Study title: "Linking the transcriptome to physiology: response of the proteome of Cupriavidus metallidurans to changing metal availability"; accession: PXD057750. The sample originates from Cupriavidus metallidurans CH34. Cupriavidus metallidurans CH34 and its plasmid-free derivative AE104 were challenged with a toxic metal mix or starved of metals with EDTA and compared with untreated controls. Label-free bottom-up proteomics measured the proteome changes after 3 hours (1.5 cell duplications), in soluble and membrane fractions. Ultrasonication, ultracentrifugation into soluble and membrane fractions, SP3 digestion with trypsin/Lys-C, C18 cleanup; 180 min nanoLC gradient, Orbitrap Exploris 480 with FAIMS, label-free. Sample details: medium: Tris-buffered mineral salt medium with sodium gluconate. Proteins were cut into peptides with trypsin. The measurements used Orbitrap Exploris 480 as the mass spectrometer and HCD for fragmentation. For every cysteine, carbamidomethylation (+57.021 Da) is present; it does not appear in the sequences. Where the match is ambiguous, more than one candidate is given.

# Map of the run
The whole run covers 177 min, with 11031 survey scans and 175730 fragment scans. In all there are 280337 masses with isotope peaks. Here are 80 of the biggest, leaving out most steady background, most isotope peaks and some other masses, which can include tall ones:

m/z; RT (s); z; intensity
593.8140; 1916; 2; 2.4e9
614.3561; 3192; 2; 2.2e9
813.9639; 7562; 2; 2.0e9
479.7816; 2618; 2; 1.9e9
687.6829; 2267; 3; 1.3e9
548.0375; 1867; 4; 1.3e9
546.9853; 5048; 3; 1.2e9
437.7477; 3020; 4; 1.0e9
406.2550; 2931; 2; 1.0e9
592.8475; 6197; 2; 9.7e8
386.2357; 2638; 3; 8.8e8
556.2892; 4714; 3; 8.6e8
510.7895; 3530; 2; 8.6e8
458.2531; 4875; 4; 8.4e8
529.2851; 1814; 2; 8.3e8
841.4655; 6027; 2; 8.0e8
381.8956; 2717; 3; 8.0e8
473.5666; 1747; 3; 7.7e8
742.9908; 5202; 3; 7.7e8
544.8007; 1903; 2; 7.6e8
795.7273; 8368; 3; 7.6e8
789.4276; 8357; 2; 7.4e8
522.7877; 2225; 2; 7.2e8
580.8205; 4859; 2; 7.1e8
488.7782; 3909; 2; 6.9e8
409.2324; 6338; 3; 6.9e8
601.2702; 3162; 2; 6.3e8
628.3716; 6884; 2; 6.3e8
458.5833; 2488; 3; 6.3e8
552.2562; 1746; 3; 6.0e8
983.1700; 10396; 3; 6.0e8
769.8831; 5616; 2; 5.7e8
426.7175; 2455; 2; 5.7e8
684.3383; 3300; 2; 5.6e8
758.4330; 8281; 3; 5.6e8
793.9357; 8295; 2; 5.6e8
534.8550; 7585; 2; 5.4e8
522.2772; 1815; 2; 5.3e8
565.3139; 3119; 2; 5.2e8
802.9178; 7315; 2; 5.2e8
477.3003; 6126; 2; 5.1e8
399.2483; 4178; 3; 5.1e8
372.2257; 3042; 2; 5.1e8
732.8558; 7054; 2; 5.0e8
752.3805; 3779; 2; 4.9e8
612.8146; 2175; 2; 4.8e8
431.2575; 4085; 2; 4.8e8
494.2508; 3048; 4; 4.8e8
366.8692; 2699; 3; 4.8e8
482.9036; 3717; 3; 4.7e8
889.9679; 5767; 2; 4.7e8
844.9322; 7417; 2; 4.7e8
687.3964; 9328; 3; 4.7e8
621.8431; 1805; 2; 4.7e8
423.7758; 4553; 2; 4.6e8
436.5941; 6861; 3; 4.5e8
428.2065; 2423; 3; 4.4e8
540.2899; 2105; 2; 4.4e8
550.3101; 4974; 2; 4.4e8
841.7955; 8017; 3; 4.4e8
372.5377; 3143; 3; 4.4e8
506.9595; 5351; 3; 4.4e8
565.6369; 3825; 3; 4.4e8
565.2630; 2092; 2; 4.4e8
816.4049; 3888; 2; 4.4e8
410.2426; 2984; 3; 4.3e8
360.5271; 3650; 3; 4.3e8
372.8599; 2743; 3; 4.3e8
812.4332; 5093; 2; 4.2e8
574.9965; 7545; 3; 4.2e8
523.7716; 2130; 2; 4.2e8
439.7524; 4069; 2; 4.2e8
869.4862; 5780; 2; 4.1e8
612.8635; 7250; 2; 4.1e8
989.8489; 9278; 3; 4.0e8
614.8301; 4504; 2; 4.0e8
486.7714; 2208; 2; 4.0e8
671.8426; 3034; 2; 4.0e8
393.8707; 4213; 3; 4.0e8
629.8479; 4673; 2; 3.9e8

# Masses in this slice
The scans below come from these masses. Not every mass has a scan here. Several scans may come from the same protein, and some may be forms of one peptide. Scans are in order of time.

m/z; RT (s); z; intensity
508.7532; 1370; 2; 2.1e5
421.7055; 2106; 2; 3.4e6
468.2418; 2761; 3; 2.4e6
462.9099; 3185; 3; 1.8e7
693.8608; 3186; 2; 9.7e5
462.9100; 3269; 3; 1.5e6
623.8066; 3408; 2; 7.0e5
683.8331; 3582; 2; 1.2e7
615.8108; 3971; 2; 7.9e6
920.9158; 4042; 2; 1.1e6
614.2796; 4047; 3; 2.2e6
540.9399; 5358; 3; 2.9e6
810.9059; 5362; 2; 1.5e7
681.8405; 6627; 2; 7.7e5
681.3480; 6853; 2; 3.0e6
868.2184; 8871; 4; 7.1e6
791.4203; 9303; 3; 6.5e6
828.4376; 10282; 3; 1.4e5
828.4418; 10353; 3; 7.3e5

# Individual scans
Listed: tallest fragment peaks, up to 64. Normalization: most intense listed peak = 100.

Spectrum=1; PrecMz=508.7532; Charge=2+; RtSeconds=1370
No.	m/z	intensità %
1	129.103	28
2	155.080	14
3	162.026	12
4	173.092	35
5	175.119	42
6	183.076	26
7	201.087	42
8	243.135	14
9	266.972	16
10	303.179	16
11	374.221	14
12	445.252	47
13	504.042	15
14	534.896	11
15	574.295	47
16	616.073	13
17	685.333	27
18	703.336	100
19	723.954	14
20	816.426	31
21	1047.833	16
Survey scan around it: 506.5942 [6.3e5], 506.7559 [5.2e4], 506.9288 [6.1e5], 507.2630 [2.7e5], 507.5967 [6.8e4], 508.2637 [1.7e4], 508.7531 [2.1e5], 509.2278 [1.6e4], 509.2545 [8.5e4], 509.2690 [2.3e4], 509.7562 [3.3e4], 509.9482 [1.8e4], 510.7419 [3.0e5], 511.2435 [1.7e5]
Marked peaks:
703.34: y6
574.30: y5
445.25: y4
175.12: y1
201.09: b2
173.09: a2
816.43: y7
685.33: y6-H2O
183.08: b2-H2O
303.18: y2
374.22: y3
243.14: int. IE
Suggested sequence: EAIEEAAQR
P(correct): 0.99

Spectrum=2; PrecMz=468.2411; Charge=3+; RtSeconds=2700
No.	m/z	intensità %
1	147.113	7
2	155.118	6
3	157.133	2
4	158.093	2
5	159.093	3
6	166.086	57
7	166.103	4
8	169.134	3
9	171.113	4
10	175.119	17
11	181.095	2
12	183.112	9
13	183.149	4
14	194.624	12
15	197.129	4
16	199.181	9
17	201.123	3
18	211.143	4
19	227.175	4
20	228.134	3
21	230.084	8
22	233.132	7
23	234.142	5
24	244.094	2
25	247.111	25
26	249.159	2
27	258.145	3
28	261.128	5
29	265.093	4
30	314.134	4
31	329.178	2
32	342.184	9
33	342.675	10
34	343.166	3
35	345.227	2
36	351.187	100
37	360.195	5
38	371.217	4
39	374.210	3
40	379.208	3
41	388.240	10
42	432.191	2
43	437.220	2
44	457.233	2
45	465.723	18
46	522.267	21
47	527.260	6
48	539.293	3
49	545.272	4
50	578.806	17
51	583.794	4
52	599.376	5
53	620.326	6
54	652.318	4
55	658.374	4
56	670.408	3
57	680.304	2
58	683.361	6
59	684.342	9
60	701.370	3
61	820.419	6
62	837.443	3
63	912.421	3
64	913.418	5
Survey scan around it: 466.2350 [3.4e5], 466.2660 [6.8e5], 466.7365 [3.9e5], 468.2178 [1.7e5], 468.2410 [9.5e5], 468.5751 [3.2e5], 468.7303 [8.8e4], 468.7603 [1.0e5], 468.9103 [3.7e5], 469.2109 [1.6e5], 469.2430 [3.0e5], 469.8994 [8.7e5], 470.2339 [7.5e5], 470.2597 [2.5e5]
Marked peaks:
351.19: y6²⁺
247.11: b2
522.27: y10²⁺
465.72: y9²⁺
578.81: y11²⁺
175.12: y1
194.62: y3²⁺
342.68: y6-NH3²⁺
388.24: y3
183.11: b2-CH4SO
199.18: int. LL-CO
342.18: b3-H2O
684.34: b7-H2O
233.13: int. M[Oxidation]L-CO
620.33: y12-CH4SO²⁺
683.36: y6-H2O
527.26: int. PTDGR
913.42: y9-NH3
360.20: b3
261.13: int. M[Oxidation]L
314.13: int. DPT
171.11: int. LG
652.32: y12²⁺
371.22: y3-NH3
227.18: int. LL
228.13: int. LGG
701.37: y6
374.21: int. M[Oxidation]LL
912.42: y9-H2O
158.09: y1-NH3
Suggested sequence: VM[Oxidation]LLGGDPTDGRR
P(correct): 0.99

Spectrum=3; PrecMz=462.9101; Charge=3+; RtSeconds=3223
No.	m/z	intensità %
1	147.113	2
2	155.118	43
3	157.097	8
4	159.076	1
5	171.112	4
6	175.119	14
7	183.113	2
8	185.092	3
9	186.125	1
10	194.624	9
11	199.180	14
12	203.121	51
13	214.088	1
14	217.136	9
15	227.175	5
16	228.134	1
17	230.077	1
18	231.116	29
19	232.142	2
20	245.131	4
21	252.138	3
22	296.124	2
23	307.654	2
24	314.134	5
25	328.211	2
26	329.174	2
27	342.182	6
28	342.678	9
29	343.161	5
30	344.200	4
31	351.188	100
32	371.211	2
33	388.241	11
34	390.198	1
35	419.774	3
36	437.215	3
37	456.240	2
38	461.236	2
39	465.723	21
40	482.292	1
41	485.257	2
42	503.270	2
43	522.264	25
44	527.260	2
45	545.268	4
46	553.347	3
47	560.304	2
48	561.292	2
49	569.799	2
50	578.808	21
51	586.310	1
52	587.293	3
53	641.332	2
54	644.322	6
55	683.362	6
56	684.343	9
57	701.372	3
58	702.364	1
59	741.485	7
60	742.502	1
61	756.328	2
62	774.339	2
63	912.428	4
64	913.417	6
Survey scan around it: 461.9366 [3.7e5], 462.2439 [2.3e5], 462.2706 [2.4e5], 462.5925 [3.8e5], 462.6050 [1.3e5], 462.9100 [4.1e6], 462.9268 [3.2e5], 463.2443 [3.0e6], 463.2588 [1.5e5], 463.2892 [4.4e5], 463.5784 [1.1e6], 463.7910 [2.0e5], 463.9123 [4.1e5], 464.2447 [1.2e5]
Against scan 2, this peptide measures about 15.99 Da lighter. The peaks in common include scan 2's y1, y3, y3²⁺, y6, y6²⁺, y9²⁺, y10²⁺ and y11²⁺. Moved by the same mass, divided by the ion's charge: scan 2's b2 to 231.12, b3 to 344.20, y12²⁺ to 644.32.
Marked peaks:
351.19: y6²⁺
203.12: a2
231.12: b2
522.26: y10²⁺
465.72: y9²⁺
578.81: y11²⁺
175.12: y1
199.18: int. LL-CO
388.24: y3
194.62: y3²⁺
217.14: int. ML-CO
684.34: y6-NH3
342.68: y6-NH3²⁺
683.36: y6-H2O
342.18: y6-H2O²⁺
644.32: y12²⁺
913.42: y9-NH3
227.18: int. LL
343.16: int. LGGD
314.13: int. DPT
171.11: int. LG
344.20: b3
245.13: int. ML
912.43: y9-H2O
701.37: y6
587.29: y5-NH3
437.22: y8²⁺
252.14: y4²⁺
527.26: int. PTDGR
485.26: y4-H2O
503.27: y4
371.21: y3-NH3
296.12: int. DPT-H2O
569.80: y11-H2O²⁺
230.08: int. GGD
228.13: int. LGG
586.31: y5-H2O
Suggested sequence: VMLLGGDPTDGRR
P(correct): 0.99

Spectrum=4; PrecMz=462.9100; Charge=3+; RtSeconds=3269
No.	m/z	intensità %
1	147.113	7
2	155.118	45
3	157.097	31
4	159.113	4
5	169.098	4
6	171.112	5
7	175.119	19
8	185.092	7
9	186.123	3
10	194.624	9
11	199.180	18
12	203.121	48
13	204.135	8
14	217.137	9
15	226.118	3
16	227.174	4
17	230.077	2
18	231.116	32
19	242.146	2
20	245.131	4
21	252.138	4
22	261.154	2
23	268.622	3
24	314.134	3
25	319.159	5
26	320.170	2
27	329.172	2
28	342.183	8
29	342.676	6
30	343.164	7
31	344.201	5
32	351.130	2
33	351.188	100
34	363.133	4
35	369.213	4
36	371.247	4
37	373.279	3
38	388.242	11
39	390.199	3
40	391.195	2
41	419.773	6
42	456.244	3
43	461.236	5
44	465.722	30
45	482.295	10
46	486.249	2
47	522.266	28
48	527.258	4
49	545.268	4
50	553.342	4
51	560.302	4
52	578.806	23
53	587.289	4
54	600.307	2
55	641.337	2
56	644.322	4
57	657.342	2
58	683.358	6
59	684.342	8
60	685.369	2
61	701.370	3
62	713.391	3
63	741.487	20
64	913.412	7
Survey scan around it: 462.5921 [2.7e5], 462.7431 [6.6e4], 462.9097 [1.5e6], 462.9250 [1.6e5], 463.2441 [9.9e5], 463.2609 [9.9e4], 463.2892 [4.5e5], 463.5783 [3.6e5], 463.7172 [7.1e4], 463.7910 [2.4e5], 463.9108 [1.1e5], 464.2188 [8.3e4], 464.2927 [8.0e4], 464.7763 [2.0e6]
The same precursor as scan 3. Shared peaks include scan 3's y3²⁺, y4²⁺, y6, y6²⁺, y9²⁺, y10²⁺, y11²⁺ and y12²⁺.
Marked peaks:
351.19: y6²⁺
203.12: a2
231.12: b2
465.72: y9²⁺
522.27: y10²⁺
578.81: y11²⁺
175.12: y1
199.18: int. LL-CO
388.24: y3
194.62: y3²⁺
217.14: int. ML-CO
684.34: y6-NH3
342.18: y6-H2O²⁺
913.41: y9-NH3
683.36: y6-H2O
342.68: y6-NH3²⁺
344.20: b3
171.11: int. LG
252.14: y4²⁺
245.13: int. ML
644.32: y12²⁺
227.17: int. LL
527.26: int. PTDGR
587.29: y5-NH3
701.37: y6
314.13: int. DPT
230.08: int. GGD
Suggested sequence: VMLLGGDPTDGRR
P(correct): 0.99

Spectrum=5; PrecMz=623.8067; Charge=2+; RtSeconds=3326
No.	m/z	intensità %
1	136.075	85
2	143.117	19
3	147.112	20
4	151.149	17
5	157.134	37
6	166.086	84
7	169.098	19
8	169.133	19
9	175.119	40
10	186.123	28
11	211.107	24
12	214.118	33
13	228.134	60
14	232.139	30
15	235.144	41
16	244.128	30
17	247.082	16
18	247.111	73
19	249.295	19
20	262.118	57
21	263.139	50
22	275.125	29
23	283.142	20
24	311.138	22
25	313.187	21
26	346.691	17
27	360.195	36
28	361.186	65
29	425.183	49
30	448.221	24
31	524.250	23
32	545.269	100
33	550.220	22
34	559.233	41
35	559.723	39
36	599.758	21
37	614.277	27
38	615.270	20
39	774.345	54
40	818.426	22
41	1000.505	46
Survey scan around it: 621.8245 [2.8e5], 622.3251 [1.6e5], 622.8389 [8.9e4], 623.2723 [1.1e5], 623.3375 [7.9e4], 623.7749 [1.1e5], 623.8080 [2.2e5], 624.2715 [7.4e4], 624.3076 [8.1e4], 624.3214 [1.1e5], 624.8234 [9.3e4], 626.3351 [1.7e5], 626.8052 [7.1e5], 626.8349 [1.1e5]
Relative to scan 2, this peptide measures about 156.10 Da lighter. The peaks in common include that scan's b2, b3 and y1. Moved by the same mass: scan 2's y3 to 232.14 (y2 here), y6 to 545.27 (y5 here).
Marked peaks:
545.27: y5
247.11: b2
228.13: int. LGG
774.35: y8
1000.51: y10
175.12: y1
360.20: b3
232.14: y2
448.22: y4
Suggested sequence: VM[Oxidation]LLGGDPTDGR
P(correct): 0.99

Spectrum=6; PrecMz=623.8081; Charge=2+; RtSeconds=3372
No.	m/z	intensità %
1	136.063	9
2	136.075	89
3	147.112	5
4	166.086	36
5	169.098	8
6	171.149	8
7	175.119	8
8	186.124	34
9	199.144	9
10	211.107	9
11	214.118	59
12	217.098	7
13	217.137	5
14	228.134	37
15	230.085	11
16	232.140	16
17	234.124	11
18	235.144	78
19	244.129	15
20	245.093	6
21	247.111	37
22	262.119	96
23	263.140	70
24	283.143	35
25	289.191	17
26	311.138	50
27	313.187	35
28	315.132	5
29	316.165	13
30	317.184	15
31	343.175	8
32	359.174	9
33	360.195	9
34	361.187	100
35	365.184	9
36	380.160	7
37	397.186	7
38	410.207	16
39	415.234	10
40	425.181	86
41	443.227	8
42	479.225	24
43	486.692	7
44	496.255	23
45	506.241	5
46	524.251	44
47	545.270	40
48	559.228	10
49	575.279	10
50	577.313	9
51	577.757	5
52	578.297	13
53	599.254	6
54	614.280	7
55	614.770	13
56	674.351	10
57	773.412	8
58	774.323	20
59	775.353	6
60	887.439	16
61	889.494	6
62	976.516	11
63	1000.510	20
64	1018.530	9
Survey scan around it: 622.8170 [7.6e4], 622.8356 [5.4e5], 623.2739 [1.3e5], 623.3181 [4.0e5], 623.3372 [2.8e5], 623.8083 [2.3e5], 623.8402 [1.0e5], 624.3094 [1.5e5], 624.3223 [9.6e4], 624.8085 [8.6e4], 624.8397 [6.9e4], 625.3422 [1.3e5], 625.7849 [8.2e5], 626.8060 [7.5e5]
Same precursor as scan 5. Shared peaks include scan 5's b2, b3, y1, y2, y5 and y10.
Marked peaks:
545.27: y5
247.11: b2
1000.51: y10
774.32: y8
887.44: y9
232.14: y2
360.20: b3
175.12: y1
Suggested sequence: VM[Oxidation]LLGGDPTDGR
P(correct): 0.90
Likely co-fragmented peptide: VQMIVVGNEAGK/2 at m/z 622.84, with y1 147.11, b2 228.13, b3 359.17, y6 575.28, y7 674.35, y8 773.41

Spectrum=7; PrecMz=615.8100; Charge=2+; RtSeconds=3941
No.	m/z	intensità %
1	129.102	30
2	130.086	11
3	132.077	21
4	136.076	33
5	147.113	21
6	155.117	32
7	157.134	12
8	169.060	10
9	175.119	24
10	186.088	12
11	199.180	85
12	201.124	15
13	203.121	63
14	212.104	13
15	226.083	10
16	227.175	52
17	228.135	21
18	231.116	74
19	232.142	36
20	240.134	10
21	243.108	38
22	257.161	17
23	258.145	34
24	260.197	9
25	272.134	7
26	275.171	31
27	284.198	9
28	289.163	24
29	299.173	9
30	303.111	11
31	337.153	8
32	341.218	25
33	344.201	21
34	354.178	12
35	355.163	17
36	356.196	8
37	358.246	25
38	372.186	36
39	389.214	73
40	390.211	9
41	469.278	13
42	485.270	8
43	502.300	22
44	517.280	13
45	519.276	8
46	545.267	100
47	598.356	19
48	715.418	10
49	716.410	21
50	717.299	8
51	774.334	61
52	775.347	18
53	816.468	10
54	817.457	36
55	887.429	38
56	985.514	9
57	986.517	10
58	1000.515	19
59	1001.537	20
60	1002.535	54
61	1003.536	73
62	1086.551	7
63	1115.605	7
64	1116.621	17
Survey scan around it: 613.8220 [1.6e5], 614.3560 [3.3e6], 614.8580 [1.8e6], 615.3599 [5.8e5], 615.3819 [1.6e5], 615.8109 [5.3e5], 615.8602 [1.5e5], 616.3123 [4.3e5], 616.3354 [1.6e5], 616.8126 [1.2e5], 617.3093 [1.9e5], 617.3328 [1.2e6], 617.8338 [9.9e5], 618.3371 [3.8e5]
Compared with scan 5, the neutral mass is about 15.99 Da lighter. Shared peaks include scan 5's y1, y2, y5, y8 and y10. Moved by the same mass: that scan's b2 to 231.12, b3 to 344.20.
Marked peaks:
545.27: y5
231.12: b2
203.12: a2
774.33: y8
887.43: y9
232.14: y2
341.22: int. LLGG
175.12: y1
344.20: b3
228.14: int. LGG
1000.52: y10
284.20: int. LLG
Suggested sequence: VMLLGGDPTDGR
P(correct): 0.99

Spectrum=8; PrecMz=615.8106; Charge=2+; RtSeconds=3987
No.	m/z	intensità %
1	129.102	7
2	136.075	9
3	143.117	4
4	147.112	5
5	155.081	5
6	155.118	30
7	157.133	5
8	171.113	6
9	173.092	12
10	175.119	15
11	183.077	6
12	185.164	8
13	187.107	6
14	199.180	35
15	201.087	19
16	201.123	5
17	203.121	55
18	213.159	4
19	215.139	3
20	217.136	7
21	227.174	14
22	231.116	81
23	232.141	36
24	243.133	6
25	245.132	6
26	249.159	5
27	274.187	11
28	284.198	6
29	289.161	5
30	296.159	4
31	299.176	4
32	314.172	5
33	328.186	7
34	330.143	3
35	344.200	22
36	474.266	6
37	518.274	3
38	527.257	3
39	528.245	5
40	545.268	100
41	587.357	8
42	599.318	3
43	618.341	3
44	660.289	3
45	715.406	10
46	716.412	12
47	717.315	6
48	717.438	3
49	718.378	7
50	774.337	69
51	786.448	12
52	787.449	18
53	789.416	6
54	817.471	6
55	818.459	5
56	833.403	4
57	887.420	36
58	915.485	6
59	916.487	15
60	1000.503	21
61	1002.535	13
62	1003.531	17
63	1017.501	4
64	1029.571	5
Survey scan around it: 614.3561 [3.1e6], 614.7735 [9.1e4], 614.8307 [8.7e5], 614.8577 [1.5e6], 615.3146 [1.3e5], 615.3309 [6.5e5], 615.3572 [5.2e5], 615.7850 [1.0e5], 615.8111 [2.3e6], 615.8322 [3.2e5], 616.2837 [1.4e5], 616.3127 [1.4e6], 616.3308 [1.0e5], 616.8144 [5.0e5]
Same precursor as scan 7. The peaks in common include that scan's b2, b3, y1, y2, y5, y8, y9 and y10.
Marked peaks:
545.27: y5
231.12: b2
774.34: y8
203.12: a2
887.42: y9
232.14: y2
199.18: int. LL-CO
344.20: b3
1000.50: y10
175.12: y1
227.17: int. LL
217.14: int. ML-CO
245.13: int. ML
717.32: y7
284.20: int. LLG
171.11: int. LG
528.25: y5-NH3
143.12: int. LG-CO
527.26: y5-H2O
660.29: y6
330.14: y3-NH3
Suggested sequence: VMLLGGDPTDGR
P(correct): 0.99
Likely co-fragmented peptide: EALEAQLAEVR/2 at m/z 614.83, with b2 201.09, y2 274.19, b3 314.17, y4 474.27, y6 715.41, y7 786.45, y8 915.49

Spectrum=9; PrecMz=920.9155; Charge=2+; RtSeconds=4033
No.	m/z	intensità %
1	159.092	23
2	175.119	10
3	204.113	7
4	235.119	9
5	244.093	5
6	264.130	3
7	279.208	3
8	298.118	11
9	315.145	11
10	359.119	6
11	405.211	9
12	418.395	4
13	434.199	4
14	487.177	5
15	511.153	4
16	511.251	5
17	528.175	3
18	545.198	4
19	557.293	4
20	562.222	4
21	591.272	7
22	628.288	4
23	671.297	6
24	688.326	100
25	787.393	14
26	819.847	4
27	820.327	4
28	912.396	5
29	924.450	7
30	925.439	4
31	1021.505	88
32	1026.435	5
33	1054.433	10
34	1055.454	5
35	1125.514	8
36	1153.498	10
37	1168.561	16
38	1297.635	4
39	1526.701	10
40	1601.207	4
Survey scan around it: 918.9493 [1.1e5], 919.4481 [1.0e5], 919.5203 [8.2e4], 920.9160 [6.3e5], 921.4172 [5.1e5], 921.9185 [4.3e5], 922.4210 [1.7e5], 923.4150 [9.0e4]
Marked peaks:
688.33: y6
1021.51: y9
159.09: immonium W
1168.56: y10
787.39: y7
315.15: b2
298.12: b2-NH3
1153.50: b9
175.12: y1
1054.43: b8
1526.70: y13
235.12: int. PH
405.21: y3
1125.51: a9
924.45: y8
591.27: y5
359.12: int. QDD
671.30: y6-NH3
511.25: y9²⁺
487.18: int. QDDQ
912.40: precursor-NH3²⁺
244.09: int. QD
1026.44: a8
820.33: b6
545.20: b4
528.18: b4-NH3
Suggested sequence: WQDDQFPHVPGETER
P(correct): 0.99

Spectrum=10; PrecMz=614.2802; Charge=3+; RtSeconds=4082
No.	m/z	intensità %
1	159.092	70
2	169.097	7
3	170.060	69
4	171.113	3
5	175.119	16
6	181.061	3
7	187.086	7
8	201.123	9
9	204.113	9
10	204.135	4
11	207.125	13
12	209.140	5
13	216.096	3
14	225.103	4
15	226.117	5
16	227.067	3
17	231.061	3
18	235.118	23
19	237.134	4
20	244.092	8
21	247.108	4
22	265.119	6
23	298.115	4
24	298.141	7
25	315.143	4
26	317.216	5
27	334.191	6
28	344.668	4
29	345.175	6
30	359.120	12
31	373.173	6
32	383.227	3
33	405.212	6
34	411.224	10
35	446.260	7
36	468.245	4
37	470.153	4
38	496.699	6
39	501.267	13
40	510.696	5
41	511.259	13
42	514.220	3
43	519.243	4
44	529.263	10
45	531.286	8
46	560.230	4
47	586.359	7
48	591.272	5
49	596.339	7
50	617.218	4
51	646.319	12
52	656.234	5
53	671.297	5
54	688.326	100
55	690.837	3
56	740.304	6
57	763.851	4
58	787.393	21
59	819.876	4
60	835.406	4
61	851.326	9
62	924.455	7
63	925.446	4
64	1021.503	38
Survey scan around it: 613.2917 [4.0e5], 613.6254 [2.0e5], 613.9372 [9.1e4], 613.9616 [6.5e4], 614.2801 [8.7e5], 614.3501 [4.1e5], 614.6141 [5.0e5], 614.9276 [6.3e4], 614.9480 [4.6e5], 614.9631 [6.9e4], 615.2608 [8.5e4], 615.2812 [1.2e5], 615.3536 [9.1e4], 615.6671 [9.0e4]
The same neutral mass as scan 9, at another charge. Shared peaks include scan 9's y1, y3, y5, y6, y7, y8, y9 and y9²⁺.
Marked peaks:
688.33: y6
159.09: immonium W
1021.50: y9
235.12: int. PH
787.39: y7
175.12: y1
207.13: int. PH-CO
511.26: y9²⁺
359.12: int. QDD
244.09: int. QD
924.46: y8
405.21: y3
591.27: y5
671.30: y6-NH3
656.23: b5-NH3
209.14: int. HV-CO
315.14: b2
237.13: int. HV
763.85: y13²⁺
298.12: b2-NH3
344.67: y6²⁺
231.06: int. DD
216.10: int. QD-CO
Suggested sequence: WQDDQFPHVPGETER
P(correct): 0.99

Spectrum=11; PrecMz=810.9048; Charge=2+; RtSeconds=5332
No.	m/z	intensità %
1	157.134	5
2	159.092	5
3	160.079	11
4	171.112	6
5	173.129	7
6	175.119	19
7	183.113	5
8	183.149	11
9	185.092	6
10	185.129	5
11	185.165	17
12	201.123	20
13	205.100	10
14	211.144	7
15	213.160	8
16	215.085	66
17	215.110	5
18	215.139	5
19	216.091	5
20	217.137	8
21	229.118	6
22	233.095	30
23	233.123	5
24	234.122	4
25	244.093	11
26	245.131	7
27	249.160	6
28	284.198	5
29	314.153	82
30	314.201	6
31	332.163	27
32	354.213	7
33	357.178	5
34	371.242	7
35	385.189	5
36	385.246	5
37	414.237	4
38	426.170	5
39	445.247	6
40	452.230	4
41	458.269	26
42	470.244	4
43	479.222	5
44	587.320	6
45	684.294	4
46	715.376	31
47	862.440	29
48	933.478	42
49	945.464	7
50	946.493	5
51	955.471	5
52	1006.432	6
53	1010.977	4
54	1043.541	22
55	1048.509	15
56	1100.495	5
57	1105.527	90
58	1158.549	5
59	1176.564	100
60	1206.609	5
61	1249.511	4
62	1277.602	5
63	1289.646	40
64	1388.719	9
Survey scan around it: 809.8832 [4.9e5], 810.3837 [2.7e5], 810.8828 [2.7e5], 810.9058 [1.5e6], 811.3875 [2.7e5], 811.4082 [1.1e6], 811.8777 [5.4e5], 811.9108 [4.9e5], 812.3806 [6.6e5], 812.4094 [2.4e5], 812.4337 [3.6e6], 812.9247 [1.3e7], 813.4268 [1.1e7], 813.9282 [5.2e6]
Marked peaks:
1176.56: y12
1105.53: y11
314.15: b3-H2O
215.09: b2-H2O
933.48: y9
1289.65: y13
715.38: y7
233.10: b2
862.44: y8
332.16: b3
458.27: y4
201.12: int. TV
175.12: y1
185.17: int. VI-CO
1048.51: y10
244.09: int. AGD
205.10: a2
1388.72: y14
213.16: int. VI
371.24: y3
173.13: int. TV-CO
354.21: y3-NH3
587.32: y5
185.09: int. SP
445.25: b4
157.13: int. IA-CO
185.13: int. IA
385.25: int. TVIA
357.18: int. IAGD
216.09: b2-H2O M+1
1158.55: y12-H2O
284.20: int. VIA
183.11: int. TV-H2O
Suggested sequence: MTVIAGDAFGAESPVR
P(correct): 0.99

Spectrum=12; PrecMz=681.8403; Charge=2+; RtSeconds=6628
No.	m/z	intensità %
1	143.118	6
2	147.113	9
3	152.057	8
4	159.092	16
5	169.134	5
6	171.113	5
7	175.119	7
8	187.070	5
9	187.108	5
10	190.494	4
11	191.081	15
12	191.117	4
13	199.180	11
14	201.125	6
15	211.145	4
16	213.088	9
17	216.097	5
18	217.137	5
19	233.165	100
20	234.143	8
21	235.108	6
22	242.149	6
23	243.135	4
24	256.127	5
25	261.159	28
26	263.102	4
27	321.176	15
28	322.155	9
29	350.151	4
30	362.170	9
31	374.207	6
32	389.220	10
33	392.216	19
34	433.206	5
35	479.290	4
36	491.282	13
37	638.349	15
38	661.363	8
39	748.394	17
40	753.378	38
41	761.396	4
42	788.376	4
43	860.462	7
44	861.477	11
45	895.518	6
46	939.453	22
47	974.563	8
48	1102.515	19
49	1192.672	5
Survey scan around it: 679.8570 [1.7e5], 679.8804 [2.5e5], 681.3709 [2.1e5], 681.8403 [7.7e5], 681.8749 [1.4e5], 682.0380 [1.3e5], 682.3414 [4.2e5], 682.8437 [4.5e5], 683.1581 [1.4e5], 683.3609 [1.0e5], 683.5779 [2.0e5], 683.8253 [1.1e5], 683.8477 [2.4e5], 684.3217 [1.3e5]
Marked peaks:
233.17: a2
753.38: y7
261.16: b2
939.45: y8
392.22: y4
1102.52: y9
159.09: immonium W
321.18: y3
638.35: y6
491.28: y5
147.11: y1
322.16: int. YW-CO
362.17: int. N[Deamidated]FV
234.14: y2
235.11: int. N[Deamidated]F-CO
143.12: int. VA-CO
374.21: y4-H2O
171.11: int. VA
433.21: int. N[Deamidated]FVA
263.10: int. N[Deamidated]F
350.15: int. YW
Suggested sequence: FIYWN[Deamidated]FVASSK
P(correct): 0.99

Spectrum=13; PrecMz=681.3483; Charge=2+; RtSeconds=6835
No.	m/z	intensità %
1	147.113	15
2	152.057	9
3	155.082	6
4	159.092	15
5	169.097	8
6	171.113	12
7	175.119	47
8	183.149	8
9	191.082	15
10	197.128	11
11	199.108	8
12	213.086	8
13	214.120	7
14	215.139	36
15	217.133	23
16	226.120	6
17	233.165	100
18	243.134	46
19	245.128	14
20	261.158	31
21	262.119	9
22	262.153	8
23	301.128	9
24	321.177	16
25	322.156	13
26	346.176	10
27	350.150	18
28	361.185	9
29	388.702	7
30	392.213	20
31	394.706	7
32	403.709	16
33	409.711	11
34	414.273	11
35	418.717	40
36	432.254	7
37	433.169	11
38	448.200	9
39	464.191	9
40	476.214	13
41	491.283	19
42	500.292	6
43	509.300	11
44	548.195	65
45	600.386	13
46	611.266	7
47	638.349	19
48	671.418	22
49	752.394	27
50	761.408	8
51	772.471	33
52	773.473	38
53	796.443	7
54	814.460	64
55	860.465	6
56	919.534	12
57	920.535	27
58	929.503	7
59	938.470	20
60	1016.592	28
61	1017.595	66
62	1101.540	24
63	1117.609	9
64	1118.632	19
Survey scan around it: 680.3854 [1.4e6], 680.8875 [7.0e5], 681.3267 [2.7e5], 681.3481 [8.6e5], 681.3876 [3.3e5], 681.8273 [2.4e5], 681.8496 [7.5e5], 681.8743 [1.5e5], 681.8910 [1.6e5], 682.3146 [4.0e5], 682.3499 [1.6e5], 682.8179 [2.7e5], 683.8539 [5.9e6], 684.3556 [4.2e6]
Relative to scan 12, this peptide measures about 0.98 Da lighter. The peaks in common include that scan's b2, y1, y3, y4, y5 and y6. Moved by the same mass: scan 12's y7 to 752.39, y8 to 938.47, y9 to 1101.54.
Marked peaks:
233.17: a2
261.16: b2
752.39: y7
1101.54: y9
938.47: y8
392.21: y4
638.35: y6
491.28: y5
321.18: y3
159.09: immonium W
147.11: y1
464.19: int. YWN
448.20: int. WNF
361.19: int. NFV
Suggested sequence: FIYWNFVASSK
P(correct): 0.99
Likely co-fragmented peptide: IETPFTAAQLLR/2 at m/z 680.39, with y1 175.12, b2 243.13, y5 600.39, y6 671.42, y7 772.47, y8 919.53, y9 1016.59

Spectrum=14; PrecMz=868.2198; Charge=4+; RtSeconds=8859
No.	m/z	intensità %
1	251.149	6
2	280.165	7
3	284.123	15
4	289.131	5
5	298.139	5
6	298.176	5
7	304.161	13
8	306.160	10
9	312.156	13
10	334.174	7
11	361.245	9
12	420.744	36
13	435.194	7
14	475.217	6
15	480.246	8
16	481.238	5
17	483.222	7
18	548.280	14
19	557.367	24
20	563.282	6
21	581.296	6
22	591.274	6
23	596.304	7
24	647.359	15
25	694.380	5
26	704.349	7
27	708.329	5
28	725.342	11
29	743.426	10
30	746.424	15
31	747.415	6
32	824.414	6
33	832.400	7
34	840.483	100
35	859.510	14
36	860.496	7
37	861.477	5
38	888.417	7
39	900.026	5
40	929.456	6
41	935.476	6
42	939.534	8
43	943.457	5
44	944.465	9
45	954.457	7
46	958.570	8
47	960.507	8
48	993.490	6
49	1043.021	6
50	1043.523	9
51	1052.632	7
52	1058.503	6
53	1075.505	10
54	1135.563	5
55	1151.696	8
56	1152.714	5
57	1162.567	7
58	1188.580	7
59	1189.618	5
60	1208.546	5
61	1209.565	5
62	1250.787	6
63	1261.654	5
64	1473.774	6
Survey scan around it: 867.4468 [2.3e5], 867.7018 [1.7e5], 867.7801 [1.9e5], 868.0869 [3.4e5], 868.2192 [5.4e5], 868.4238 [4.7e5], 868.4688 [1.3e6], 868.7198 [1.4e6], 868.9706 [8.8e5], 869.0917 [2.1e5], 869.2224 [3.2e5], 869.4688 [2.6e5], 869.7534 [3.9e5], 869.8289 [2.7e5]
Marked peaks:
840.48: y8
420.74: y8²⁺
557.37: y5
284.12: int. PGE
548.28: int. PAEHL
312.16: int. PVD
743.43: y7
361.25: y3
1151.70: y11
480.25: int. PGEPV
939.53: y9
1052.63: y10
435.19: int. PAEH
334.17: b3
280.17: int. PVT-H2O
596.30: int. PVDGNL
475.22: int. YPVD
1058.50: b10
1250.79: y12
929.46: b9
298.18: int. PVT
298.14: int. PAE
Suggested sequence: GIYPVDGNLEVDGETLPAEHLVVLVPGEPVTIK
P(correct): 0.90

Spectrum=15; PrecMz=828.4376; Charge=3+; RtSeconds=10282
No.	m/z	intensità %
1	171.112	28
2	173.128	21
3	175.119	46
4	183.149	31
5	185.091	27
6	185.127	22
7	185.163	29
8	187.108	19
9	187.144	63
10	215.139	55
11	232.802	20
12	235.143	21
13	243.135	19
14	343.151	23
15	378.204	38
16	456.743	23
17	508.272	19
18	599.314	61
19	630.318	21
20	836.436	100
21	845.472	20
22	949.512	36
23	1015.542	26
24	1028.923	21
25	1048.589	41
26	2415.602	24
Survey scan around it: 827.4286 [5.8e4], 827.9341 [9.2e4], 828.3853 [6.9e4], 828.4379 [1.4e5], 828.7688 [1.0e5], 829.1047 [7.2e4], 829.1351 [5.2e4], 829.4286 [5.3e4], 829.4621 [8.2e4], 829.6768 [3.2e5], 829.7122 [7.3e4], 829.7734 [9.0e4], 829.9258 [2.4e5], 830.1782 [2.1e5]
Marked peaks:
836.44: y7
187.14: a2
215.14: b2
175.12: y1
1048.59: y9
378.20: b3
949.51: y8
171.11: int. VA
185.13: int. AI
243.14: int. IE
Suggested sequence: TLYVAIEMDAGASLVIPAEHVQR
P(correct): 0.90

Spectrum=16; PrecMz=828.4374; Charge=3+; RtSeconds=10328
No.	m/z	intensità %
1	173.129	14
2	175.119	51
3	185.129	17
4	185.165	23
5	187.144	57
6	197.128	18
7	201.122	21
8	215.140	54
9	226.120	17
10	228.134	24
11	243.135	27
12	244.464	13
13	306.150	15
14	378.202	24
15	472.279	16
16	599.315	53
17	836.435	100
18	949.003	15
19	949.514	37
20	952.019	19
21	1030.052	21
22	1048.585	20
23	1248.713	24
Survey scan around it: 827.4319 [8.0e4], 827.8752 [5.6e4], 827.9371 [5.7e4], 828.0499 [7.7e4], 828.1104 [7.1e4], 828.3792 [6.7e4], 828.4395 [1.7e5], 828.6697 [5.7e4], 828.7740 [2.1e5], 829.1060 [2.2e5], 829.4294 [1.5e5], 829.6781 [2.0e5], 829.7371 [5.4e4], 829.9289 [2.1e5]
Same precursor as scan 15. Shared peaks include scan 15's b2, b3, y1, y7, y8 and y9.
Marked peaks:
836.44: y7
187.14: a2
215.14: b2
175.12: y1
949.51: y8
243.14: int. IE
1248.71: y11
228.13: int. VQ
378.20: b3
201.12: int. SL
1048.59: y9
197.13: b2-H2O
185.13: int. AI
173.13: int. SL-CO
Suggested sequence: TLYVAIEMDAGASLVIPAEHVQR
P(correct): 0.90

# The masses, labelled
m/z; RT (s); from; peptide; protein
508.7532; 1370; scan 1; EAIEEAAQR; Pirin family protein (Q1LRR7)
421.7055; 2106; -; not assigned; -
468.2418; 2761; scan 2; VM[Oxidation]LLGGDPTDGRR; Pirin family protein (Q1LRR7)
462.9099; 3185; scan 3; VMLLGGDPTDGRR; Pirin family protein (Q1LRR7)
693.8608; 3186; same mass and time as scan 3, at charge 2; VMLLGGDPTDGRR; Pirin family protein (Q1LRR7)
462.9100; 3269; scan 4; VMLLGGDPTDGRR; Pirin family protein (Q1LRR7)
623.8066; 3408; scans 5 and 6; VM[Oxidation]LLGGDPTDGR; Pirin family protein (Q1LRR7)
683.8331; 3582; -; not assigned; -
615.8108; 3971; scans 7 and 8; VMLLGGDPTDGR; Pirin family protein (Q1LRR7)
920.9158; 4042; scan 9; WQDDQFPHVPGETER; Pirin family protein (Q1LRR7)
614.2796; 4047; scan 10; WQDDQFPHVPGETER; Pirin family protein (Q1LRR7)
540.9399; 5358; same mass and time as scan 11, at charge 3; MTVIAGDAFGAESPVR; Pirin family protein (Q1LRR7)
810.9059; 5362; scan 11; MTVIAGDAFGAESPVR; Pirin family protein (Q1LRR7)
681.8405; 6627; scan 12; FIYWN[Deamidated]FVASSK; Pirin family protein (Q1LRR7)
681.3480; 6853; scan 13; FIYWNFVASSK; Pirin family protein (Q1LRR7)
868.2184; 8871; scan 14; GIYPVDGNLEVDGETLPAEHLVVLVPGEPVTIK; Pirin family protein (Q1LRR7)
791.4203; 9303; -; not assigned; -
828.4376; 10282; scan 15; TLYVAIEMDAGASLVIPAEHVQR; Pirin family protein (Q1LRR7)
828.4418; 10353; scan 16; TLYVAIEMDAGASLVIPAEHVQR; Pirin family protein (Q1LRR7)

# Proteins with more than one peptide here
- Scans 1, 2, 3, 4, 5, 6, 7, 8, 9, 10, 11, 12, 13, 14, 15 and 16: 8 peptides of Pirin family protein (Rmet_0273, Q1LRR7). These scans cover residues 154-169, 174-229 and 236-283 of its 291 residues.